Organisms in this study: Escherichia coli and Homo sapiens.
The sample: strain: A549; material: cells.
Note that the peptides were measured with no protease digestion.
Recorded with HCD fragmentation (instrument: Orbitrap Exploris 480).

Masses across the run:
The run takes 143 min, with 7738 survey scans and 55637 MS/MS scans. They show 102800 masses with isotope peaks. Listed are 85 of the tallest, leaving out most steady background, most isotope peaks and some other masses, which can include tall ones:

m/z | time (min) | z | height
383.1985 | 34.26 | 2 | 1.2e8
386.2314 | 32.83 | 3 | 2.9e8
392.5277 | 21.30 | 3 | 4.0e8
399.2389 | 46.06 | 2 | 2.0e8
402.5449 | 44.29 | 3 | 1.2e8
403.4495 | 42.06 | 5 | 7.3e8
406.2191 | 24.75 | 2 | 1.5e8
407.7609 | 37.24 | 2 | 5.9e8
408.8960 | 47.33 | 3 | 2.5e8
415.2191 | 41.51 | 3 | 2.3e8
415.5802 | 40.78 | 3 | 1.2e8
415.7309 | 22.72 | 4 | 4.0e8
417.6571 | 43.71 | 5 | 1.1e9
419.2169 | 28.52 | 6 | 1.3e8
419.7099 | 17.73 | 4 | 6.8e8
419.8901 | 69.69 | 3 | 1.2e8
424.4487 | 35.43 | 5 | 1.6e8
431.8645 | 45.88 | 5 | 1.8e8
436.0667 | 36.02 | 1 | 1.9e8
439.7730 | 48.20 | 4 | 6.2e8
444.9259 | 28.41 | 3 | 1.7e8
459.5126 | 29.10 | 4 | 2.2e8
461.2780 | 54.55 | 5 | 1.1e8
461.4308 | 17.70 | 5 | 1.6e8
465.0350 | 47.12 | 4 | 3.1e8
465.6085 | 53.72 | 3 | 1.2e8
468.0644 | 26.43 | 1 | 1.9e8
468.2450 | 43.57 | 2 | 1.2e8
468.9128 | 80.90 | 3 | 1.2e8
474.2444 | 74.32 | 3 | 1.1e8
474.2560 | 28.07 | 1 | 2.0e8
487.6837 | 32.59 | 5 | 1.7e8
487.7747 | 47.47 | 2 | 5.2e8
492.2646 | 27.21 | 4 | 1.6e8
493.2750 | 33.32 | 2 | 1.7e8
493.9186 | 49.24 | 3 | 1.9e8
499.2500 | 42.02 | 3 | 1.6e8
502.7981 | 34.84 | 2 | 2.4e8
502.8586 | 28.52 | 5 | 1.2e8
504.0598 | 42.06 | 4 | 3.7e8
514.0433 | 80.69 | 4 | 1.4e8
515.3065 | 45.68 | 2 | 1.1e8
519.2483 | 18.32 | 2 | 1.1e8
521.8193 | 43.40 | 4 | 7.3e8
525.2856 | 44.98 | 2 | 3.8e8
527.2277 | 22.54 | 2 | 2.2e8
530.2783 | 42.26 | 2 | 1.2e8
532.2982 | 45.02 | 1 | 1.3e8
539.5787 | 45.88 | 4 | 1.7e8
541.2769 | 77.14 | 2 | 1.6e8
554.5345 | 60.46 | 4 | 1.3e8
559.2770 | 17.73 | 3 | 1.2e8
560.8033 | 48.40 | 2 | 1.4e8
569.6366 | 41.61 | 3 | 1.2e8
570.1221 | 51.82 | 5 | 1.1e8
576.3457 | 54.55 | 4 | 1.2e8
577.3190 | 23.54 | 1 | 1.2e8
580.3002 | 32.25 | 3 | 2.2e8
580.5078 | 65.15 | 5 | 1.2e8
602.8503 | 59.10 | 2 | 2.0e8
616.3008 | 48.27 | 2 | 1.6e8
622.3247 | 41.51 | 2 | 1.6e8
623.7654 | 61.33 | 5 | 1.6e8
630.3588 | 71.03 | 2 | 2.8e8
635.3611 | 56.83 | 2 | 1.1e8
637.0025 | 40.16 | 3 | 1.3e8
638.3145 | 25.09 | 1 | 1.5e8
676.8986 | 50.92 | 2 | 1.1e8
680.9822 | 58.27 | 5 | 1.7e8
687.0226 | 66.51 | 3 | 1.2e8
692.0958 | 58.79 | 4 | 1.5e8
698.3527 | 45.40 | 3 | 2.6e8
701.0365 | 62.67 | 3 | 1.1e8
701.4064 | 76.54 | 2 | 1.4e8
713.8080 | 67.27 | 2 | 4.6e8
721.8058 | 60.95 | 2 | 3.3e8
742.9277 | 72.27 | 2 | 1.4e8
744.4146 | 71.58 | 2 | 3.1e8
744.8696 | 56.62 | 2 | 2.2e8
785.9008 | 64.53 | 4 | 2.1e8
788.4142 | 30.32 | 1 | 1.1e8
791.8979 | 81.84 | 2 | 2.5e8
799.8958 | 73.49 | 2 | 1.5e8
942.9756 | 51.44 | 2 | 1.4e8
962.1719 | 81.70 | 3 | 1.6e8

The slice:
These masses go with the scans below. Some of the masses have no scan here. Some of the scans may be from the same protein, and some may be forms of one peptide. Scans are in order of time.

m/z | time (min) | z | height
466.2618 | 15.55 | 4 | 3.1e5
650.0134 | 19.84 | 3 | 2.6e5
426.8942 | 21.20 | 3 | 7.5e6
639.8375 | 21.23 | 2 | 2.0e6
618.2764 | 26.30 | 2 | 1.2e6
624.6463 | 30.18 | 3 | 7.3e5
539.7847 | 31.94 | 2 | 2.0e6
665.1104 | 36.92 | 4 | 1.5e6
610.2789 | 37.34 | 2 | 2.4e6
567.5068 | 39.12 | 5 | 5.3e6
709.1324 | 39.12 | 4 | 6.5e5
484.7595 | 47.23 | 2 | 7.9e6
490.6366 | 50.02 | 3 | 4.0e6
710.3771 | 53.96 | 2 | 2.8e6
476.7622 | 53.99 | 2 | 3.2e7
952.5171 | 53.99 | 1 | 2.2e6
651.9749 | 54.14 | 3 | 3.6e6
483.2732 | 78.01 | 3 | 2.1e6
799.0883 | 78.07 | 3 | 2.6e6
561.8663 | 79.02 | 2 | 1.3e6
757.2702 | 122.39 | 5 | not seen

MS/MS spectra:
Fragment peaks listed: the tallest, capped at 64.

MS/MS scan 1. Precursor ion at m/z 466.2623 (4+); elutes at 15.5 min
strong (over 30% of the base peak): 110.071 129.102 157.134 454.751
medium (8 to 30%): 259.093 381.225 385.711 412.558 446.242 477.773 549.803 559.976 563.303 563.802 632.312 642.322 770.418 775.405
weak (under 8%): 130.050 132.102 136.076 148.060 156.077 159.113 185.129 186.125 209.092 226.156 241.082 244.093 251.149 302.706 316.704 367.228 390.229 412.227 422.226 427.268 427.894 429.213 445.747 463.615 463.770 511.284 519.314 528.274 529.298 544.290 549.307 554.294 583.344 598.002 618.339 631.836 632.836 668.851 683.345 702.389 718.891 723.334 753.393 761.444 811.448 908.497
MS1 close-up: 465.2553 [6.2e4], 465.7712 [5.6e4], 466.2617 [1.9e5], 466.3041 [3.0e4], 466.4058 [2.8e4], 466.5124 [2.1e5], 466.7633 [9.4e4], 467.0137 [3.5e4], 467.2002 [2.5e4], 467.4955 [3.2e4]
Candidates:
1. AIKNVGKQDPKRHLEE: strong, 95%
From: 26S proteasome non-ATPase regulatory subunit 14 (PSMD14, O00487)
Peak labels:
454.75 → y7^2
157.13 → a2
110.07 → Imm-H
477.77 → b9^2
559.98 → y14^3
775.41 → y13^2
259.09 → y2-18
446.24 → y11^3
668.85 → y11^2
445.75 → y7-18^2
148.06 → y1
251.15 → internal HL
683.35 → y5
185.13 → b2
429.21 → internal GKQD
811.45 → y6
908.50 → y7
186.13 → internal GK
427.27 → b4
130.05 → y1-18
631.84 → y10-17^2
519.31 → internal PKRH
761.44 → internal PKRHLE
244.09 → internal QD
226.16 → internal PK

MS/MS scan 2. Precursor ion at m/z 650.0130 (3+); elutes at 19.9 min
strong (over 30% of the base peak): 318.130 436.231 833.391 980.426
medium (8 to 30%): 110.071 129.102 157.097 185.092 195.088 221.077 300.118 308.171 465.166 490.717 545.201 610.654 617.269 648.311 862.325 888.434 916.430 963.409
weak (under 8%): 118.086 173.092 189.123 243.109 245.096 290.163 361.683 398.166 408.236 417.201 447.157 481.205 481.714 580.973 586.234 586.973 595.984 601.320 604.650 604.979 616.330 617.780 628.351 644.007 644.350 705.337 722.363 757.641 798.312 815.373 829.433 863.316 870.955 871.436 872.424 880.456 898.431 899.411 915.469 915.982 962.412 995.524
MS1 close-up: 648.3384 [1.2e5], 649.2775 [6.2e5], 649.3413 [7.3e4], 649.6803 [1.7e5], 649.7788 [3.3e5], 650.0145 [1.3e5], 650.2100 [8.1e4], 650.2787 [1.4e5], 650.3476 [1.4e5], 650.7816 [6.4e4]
Candidates: no peptide assigned

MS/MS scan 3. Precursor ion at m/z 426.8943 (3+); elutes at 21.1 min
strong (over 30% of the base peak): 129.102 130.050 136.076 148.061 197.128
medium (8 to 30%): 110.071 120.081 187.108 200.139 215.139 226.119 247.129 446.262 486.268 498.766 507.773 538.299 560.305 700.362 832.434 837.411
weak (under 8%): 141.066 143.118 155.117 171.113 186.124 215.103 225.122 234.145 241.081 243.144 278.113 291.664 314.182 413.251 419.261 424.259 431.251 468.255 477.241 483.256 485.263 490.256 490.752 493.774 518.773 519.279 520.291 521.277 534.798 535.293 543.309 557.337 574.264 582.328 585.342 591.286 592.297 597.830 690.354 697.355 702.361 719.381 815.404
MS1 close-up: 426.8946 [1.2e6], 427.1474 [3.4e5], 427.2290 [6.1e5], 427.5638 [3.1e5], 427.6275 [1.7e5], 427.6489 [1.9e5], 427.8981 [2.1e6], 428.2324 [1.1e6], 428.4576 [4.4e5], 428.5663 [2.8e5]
Candidates:
1. ELAKNYNKAVE: very strong, 99%
From: 26S proteasome non-ATPase regulatory subunit 14 (PSMD14, O00487)
Peak labels:
148.06 → y1
136.08 → Imm-Y
130.05 → y1-18
215.14 → a2
507.77 → b9-18^2
538.30 → b5-18
837.41 → y7
446.26 → y4
247.13 → y2
560.31 → y5
424.26 → b4-18
314.18 → internal AKN
483.26 → y8^2
519.28 → y9^2 iso1
815.40 → b7-18
518.77 → y9^2
719.38 → b6
225.12 → b2-18
413.25 → internal NKAV

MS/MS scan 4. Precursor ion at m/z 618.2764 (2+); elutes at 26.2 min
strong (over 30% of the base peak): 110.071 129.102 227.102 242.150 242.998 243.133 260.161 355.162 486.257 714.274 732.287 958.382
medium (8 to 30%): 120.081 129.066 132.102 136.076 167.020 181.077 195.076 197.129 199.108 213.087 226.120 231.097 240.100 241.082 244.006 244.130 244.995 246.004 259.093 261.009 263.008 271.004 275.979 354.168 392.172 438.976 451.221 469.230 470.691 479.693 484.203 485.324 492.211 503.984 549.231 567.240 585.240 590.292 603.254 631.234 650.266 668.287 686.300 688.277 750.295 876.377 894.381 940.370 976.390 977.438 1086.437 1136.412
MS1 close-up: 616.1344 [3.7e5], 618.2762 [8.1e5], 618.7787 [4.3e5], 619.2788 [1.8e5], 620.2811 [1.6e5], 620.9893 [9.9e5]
Candidates:
1. EEDKM[Oxidation]TPEQL: strong, 90%
From: 26S proteasome non-ATPase regulatory subunit 14 (PSMD14, O00487)
Peak labels:
732.29 → b6-18
243.13 → y2-17
242.15 → y2-18
355.16 → internal PEQ
486.26 → y4
958.38 → b8-18
260.16 → y2
976.39 → b8
231.10 → a2
750.30 → b6
241.08 → b2-18
469.23 → y4-17
132.10 → y1
259.09 → b2
484.20 → b4-18
686.30 → b6-64
631.23 → b5-18
1086.44 → b9-18
479.69 → b8-18^2
492.21 → internal DKM[Oxidation]T

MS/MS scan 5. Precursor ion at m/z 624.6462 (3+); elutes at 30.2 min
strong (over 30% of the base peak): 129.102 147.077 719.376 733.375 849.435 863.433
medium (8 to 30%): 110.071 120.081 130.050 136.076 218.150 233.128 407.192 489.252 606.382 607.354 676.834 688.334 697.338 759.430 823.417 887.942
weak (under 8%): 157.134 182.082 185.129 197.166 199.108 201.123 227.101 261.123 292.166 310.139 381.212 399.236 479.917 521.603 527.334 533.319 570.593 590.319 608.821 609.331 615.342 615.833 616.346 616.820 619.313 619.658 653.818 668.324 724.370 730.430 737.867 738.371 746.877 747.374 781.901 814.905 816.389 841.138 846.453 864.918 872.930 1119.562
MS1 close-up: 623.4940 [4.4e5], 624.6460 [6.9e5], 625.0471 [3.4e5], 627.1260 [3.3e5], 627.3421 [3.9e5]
Candidates:
1. PEESSPRRTPQSIPYQ: strong, 90%
From: Monoglyceride lipase (MGLL, Q99685)
Peak labels:
733.38 → b13^2
863.43 → b15^2
147.08 → y1
130.05 → y1-17
136.08 → Imm-Y
676.83 → b12^2
887.94 → y15^2
823.42 → y14^2
407.19 → y3
199.11 → a2
724.37 → b13-18^2
310.14 → y2
781.90 → b14^2
668.32 → b12-17^2
227.10 → b2
814.91 → y14-17^2
1119.56 → b10-18

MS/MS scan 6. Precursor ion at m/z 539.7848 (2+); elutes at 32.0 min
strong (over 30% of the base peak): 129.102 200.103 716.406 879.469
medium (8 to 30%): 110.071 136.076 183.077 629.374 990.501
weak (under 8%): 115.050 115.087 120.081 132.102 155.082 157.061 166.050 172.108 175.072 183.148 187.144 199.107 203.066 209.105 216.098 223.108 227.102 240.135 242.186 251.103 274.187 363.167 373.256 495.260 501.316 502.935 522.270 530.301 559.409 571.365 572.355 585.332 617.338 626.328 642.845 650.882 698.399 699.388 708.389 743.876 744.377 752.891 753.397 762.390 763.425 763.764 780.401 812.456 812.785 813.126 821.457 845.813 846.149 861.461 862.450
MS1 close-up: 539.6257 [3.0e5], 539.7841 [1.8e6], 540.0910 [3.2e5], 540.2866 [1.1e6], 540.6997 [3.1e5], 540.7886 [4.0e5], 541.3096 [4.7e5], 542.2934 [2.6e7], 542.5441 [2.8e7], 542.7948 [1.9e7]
Candidates: unknown

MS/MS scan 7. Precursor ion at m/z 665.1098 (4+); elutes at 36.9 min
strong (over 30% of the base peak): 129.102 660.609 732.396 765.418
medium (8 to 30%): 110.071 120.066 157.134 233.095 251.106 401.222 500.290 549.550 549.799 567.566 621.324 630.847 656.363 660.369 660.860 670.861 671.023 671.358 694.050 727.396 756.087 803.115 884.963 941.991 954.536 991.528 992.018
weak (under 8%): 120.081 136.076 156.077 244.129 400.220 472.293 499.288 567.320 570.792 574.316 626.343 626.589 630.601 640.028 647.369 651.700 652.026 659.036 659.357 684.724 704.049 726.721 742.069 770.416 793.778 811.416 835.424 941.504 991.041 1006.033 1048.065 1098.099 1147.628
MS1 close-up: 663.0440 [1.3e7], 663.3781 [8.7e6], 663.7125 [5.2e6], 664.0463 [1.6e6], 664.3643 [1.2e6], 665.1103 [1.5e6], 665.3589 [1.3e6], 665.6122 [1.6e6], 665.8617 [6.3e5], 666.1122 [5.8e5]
Candidates:
1. AIKNVGKQDPKRHLEEHVDVLMT: strong, 90%
From: 26S proteasome non-ATPase regulatory subunit 14 (PSMD14, O00487)
Peak labels:
732.40 → b19^3
765.42 → b20^3
660.61 → precursor-18^4
120.07 → y1
660.86 → precursor-17^4
954.54 → b9
803.12 → b21^3
157.13 → a2
251.11 → y2
110.07 → Imm-H
233.10 → y2-18
694.05 → b18^3
1147.63 → b20^2
991.04 → b17^2
1098.10 → b19^2

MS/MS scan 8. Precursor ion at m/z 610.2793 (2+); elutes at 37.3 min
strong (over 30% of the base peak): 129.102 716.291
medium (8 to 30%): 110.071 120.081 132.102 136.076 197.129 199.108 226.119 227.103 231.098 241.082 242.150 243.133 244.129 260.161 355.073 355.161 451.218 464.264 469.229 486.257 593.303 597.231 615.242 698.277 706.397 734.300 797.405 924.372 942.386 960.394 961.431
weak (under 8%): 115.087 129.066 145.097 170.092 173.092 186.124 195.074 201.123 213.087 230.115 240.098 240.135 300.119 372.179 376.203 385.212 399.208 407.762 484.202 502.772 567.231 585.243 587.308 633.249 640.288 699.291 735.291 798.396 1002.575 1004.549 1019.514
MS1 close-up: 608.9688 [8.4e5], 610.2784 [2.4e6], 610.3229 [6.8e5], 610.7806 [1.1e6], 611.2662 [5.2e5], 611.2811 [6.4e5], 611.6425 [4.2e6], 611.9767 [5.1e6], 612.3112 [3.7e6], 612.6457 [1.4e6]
Against scan 4, this peptide measures about 15.99 Da lighter. Recurring here: scan 4's y1, y2 and y4. Shifted by that mass: that scan's b6 to 734.30, b8 to 960.39.
Candidates:
1. EEDKMTPEQL: strong, 90%
From: 26S proteasome non-ATPase regulatory subunit 14 (PSMD14, O00487)
Peak labels:
716.29 → b6-18
242.15 → y2-18
243.13 → y2-17
355.16 → internal PEQ
486.26 → y4
734.30 → b6
615.24 → b5-18
942.39 → b8-18
960.39 → b8
132.10 → y1
260.16 → y2
469.23 → y4-17
231.10 → a2
241.08 → b2-18
633.25 → b5
484.20 → b4-18
587.31 → y5
372.18 → y3-17

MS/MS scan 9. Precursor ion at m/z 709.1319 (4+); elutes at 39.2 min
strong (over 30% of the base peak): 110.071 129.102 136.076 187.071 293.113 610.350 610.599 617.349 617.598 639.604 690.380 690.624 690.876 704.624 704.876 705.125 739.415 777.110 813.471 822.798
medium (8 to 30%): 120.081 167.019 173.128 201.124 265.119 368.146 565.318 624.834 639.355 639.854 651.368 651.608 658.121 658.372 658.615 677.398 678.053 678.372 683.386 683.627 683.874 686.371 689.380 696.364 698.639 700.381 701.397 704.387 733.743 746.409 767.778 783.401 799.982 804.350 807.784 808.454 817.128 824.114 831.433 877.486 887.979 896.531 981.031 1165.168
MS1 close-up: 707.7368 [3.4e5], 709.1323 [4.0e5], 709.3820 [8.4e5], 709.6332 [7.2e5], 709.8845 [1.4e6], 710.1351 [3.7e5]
Candidates:
1. MIRTMLQGKLHRVKVTHADLHYEG: strong, 90%
From: Aspartate 1-decarboxylase (panD, P0A792, Escherichia coli)
Peak labels:
110.07 → Imm-H
136.08 → Imm-Y
777.11 → b20^3
822.80 → b21^3
704.88 → precursor-17^4
739.42 → b19^3
705.13 → precursor-17^4 iso1
187.07 → y2-18
704.62 → precursor-18^4
677.40 → b17^3
368.15 → y3
804.35 → y7
201.12 → b3^2
1165.17 → b20^2
746.41 → b6
831.43 → y14^2
896.53 → b15^2
887.98 → y15^2

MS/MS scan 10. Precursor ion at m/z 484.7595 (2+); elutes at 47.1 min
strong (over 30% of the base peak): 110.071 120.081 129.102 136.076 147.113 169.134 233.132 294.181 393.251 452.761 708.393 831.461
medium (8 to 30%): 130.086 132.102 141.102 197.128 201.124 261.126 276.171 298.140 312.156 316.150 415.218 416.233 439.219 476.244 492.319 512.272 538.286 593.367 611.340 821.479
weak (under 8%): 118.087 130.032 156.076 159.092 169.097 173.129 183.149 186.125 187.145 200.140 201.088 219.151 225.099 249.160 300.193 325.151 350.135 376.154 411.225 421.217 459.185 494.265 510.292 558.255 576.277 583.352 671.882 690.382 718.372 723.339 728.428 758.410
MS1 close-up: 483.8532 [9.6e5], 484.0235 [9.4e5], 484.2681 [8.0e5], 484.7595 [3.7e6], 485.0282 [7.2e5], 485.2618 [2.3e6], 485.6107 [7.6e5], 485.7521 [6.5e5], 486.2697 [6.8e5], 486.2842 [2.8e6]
Candidates:
1. M[Oxidation]LDTVVFK: very strong, 99%
From: 26S proteasome non-ATPase regulatory subunit 14 (PSMD14, O00487)
Peak labels:
129.10 → y1-18
233.13 → a2
294.18 → y2
708.39 → y6
452.76 → precursor-64^2
120.08 → Imm-F
147.11 → y1
393.25 → y3
593.37 → y5
611.34 → b6-64
130.09 → y1-17
821.48 → y7
298.14 → internal DTV-18
512.27 → b5-64
316.15 → internal DTV
261.13 → b2
415.22 → internal DTVV
492.32 → y4
201.12 → internal TV
276.17 → y2-18
197.13 → b2-64
312.16 → b3-64
476.24 → precursor-17^2
758.41 → b7-64
376.15 → b3
173.13 → internal TV-28
690.38 → y6-18
558.26 → b5-18
300.19 → internal TVV

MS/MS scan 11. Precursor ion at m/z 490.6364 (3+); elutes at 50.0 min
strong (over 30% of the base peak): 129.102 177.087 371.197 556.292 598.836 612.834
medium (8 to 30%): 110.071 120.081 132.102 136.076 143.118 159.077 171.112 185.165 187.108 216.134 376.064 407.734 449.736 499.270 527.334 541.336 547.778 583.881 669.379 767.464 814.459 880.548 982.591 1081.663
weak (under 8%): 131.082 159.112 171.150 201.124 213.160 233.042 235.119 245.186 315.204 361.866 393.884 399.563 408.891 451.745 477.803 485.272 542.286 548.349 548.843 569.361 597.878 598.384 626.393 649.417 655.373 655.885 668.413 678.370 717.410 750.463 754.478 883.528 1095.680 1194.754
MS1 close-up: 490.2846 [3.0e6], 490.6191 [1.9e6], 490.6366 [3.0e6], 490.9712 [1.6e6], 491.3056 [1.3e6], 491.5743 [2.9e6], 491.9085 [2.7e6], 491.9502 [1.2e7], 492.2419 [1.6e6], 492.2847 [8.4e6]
Candidates:
1. VSKPTLKEVVIVSA: very strong, 99%
From: Acetyl-CoA acetyltransferase, mitochondrial (ACAT1, P24752)
Peak labels:
177.09 → y2
541.34 → b10^2
1081.66 → b10
187.11 → b2
982.59 → b9
159.08 → y2-18
883.53 → b8
159.11 → a2
598.38 → b11^2 iso1
597.88 → b11^2
626.39 → b6
1194.75 → b11
569.36 → y6-18
754.48 → b7
315.20 → b3

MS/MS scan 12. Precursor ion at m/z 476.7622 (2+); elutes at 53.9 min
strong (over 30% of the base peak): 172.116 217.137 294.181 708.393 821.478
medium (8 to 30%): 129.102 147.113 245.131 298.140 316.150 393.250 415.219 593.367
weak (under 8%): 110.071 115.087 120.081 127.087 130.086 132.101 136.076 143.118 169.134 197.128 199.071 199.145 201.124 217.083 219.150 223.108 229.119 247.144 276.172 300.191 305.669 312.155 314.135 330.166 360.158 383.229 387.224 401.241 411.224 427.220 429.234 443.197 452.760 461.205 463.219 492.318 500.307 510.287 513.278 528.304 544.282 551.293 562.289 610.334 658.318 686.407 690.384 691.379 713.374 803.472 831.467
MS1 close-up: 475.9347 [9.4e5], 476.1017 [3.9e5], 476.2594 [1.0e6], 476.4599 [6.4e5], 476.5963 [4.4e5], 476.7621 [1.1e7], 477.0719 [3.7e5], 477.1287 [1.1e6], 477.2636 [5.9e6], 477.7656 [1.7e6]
Compared with scan 10, the neutral mass is about 15.99 Da lighter. The peaks in common include scan 10's y1, y2, y3, y4, y5, y6 and y7. Shifted by that mass: scan 10's b2 to 245.13, b3 to 360.16.
Candidates:
1. MLDTVVFK: very strong, 99%
From: 26S proteasome non-ATPase regulatory subunit 14 (PSMD14, O00487)
Peak labels:
217.14 → a2
708.39 → y6
821.48 → y7
294.18 → y2
316.15 → internal DTV
393.25 → y3
298.14 → internal DTV-18
129.10 → y1-18
593.37 → y5
415.22 → internal DTVV
245.13 → b2
147.11 → y1
120.08 → Imm-F
429.23 → internal LDTV
492.32 → y4
330.17 → internal LDT
217.08 → internal DT
201.12 → internal TV
690.38 → y6-18
276.17 → y2-18
300.19 → internal TVV
130.09 → y1-17
312.16 → internal LDT-18
229.12 → internal LD
360.16 → b3
803.47 → y7-18
199.07 → internal DT-18
219.15 → internal VF-28
461.21 → b4
443.20 → b4-18
199.15 → internal VV
247.14 → internal VF

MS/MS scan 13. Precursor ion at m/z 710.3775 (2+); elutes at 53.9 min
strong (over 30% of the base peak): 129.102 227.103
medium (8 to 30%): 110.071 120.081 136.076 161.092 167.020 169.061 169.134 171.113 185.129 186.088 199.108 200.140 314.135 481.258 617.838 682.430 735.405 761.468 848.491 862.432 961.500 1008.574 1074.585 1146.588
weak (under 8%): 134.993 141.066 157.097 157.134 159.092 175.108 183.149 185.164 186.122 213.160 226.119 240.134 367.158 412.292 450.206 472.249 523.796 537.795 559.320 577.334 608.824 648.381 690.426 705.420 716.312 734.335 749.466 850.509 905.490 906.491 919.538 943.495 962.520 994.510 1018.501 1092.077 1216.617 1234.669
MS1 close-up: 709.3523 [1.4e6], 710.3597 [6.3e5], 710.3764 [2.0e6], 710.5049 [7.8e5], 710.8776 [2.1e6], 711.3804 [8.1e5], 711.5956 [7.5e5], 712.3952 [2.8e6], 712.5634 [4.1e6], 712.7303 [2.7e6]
Candidates:
1. ANPESATTFKVLAA: strong, 90%
From: Monoglyceride lipase (MGLL, Q99685)
Peak labels:
120.08 → Imm-F
186.09 → b2
161.09 → y2
617.84 → y12^2
1008.57 → y10
1146.59 → b11
314.14 → internal PES
169.06 → b2-17
850.51 → y8
412.29 → internal KVLA
1234.67 → y12

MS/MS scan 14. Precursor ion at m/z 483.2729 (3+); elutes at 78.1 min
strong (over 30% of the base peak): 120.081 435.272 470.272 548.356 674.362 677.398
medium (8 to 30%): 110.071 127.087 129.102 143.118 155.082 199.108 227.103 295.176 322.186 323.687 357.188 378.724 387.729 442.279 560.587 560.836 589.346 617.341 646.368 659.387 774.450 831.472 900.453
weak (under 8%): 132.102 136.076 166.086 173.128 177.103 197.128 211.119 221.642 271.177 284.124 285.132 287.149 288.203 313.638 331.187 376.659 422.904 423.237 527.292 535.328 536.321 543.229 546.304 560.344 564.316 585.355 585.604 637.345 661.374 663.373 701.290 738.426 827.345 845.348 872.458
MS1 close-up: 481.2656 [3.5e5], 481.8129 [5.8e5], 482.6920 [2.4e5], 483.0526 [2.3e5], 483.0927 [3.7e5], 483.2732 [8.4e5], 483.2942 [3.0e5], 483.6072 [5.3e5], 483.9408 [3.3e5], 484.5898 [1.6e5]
Candidates:
1. ARELFGPELFRL: very strong, 99%
From: Replication factor C subunit 4 (RFC4, P35249)
Peak labels:
674.36 → b6
120.08 → Imm-F
677.40 → y5
548.36 → y4
435.27 → y3
470.27 → b4
387.73 → y6^2
617.34 → b5
659.39 → y5-18
774.45 → y6
589.35 → a5
831.47 → y7
646.37 → a6
900.45 → b8
227.10 → internal PE
155.08 → internal GP
127.09 → internal GP-28
199.11 → internal PE-28
357.19 → b3
378.72 → y6-18^2
442.28 → a4
284.12 → internal GPE
546.30 → internal RELF
288.20 → y2
132.10 → y1
211.12 → b2-17
872.46 → a8
271.18 → y2-17

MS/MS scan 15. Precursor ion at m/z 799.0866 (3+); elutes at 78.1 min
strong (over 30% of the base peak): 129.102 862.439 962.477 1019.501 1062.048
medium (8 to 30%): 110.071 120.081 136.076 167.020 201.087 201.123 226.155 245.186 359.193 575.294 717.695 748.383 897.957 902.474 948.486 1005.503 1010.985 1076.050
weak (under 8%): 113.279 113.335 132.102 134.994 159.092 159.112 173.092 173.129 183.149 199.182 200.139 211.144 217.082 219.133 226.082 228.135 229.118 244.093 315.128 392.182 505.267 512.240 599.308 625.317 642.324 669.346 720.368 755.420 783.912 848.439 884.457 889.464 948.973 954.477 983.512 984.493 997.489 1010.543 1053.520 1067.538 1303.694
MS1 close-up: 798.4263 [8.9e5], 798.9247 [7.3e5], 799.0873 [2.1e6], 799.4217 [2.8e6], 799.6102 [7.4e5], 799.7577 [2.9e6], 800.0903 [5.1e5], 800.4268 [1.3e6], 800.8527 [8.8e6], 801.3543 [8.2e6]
Candidates:
1. [Acetyl]-TSRRWFHPNITGVEAENLLL: strong, 90%
From: Tyrosine-protein phosphatase non-receptor type 11 (PTPN11, Q06124)
Peak labels:
1019.50 → b17^2
962.48 → b16^2
862.44 → b14^2
897.96 → b15^2
1076.05 → b18^2
120.08 → Imm-F
748.38 → b12^2
245.19 → y2
1010.99 → b17-17^2
110.07 → Imm-H
201.09 → internal EA
200.14 → internal NI-28
132.10 → y1
1067.54 → b18-17^2
315.13 → internal AEN
226.08 → internal EN-18
159.09 → Imm-W
244.09 → internal EN
173.09 → internal EA-28
669.35 → b10^2
228.14 → internal NI
Likely interfering peptide: DLYLIHFPVSVKPGEEVIPKD, 3+, precursor 799.10. Ions: b2 229.12, y3 359.19, b3 392.18, b4 505.27, b7 902.47, y9 983.51

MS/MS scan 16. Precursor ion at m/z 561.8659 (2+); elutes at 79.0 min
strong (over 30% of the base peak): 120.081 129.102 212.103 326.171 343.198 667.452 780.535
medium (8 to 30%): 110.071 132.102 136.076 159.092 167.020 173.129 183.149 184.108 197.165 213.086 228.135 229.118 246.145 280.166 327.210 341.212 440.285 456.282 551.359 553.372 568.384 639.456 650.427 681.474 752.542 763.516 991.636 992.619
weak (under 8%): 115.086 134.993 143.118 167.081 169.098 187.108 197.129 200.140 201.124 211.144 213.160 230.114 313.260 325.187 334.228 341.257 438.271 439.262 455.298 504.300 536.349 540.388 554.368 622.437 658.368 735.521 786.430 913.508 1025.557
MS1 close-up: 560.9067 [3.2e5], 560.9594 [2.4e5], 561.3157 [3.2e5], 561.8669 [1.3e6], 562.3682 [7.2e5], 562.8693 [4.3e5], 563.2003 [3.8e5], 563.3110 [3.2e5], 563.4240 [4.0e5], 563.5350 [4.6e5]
Candidates:
1. KVLNLVLPNL: very strong, 99%
From: Monoglyceride lipase (MGLL, Q99685)
Peak labels:
343.20 → y3
780.54 → b7
212.10 → internal PN
667.45 → b6
326.17 → y3-17
568.38 → b5
246.15 → y2
752.54 → a7
440.29 → internal VLNL
456.28 → y4
132.10 → y1
650.43 → b6-17
229.12 → y2-17
228.14 → y2-18
991.64 → b9
639.46 → a6
551.36 → b5-17
184.11 → internal PN-28
438.27 → b4-17
325.19 → y3-18
540.39 → a5
211.14 → b2-17
313.26 → a3
341.26 → b3
455.30 → b4
213.16 → internal VL
334.23 → b6^2

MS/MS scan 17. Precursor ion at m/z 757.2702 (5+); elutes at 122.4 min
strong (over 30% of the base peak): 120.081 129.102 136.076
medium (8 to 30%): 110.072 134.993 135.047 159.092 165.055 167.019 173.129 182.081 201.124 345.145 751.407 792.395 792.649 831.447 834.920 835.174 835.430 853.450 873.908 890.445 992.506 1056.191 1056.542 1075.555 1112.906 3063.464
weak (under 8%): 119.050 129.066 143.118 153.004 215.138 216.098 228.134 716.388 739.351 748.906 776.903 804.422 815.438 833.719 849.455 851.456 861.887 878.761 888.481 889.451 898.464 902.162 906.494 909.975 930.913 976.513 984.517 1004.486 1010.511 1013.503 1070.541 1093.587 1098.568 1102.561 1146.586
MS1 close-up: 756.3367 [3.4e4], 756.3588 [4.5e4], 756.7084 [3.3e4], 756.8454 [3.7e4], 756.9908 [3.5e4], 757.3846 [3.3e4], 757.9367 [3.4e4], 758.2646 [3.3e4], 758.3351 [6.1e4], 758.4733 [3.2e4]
Candidates: unassigned

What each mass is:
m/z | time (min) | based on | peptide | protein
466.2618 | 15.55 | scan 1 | AIKNVGKQDPKRHLEE | PSMD14
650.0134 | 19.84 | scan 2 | no label | -
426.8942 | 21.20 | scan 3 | ELAKNYNKAVE | PSMD14
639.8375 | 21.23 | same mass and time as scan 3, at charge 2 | ELAKNYNKAVE | PSMD14
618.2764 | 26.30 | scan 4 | EEDKM[Oxidation]TPEQL | PSMD14
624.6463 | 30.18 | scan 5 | PEESSPRRTPQSIPYQ | MGLL
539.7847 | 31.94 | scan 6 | no label | -
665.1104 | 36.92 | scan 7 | AIKNVGKQDPKRHLEEHVDVLMT | PSMD14
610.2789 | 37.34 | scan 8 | EEDKMTPEQL | PSMD14
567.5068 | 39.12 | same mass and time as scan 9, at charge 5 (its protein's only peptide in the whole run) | MIRTMLQGKLHRVKVTHADLHYEG | panD (rests on one peptide)
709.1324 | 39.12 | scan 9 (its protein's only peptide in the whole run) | MIRTMLQGKLHRVKVTHADLHYEG | panD (rests on one peptide)
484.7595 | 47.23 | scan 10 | M[Oxidation]LDTVVFK | PSMD14
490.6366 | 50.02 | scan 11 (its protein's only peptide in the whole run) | VSKPTLKEVVIVSA | ACAT1 (rests on one peptide)
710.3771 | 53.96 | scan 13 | ANPESATTFKVLAA | MGLL
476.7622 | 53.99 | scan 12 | MLDTVVFK | PSMD14
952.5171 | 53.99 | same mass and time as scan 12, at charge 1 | MLDTVVFK | PSMD14
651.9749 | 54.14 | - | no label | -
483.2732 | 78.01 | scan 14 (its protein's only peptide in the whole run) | ARELFGPELFRL | RFC4 (rests on one peptide)
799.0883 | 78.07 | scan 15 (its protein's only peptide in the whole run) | [Acetyl]-TSRRWFHPNITGVEAENLLL | PTPN11 (rests on one peptide)
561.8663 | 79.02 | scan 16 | KVLNLVLPNL | MGLL
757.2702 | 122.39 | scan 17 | no label | -

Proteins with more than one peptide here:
- Scans 1, 3, 4, 7, 8, 10 and 12: 5 peptides of 26S proteasome non-ATPase regulatory subunit 14 (PSMD14, O00487). These scans cover residues 250-293 and 303-310 of its 310 residues.
- Scans 5, 13 and 16: 3 peptides of Monoglyceride lipase (MGLL, Q99685). These scans cover residues 2-17 and 151-174 of its 303 residues.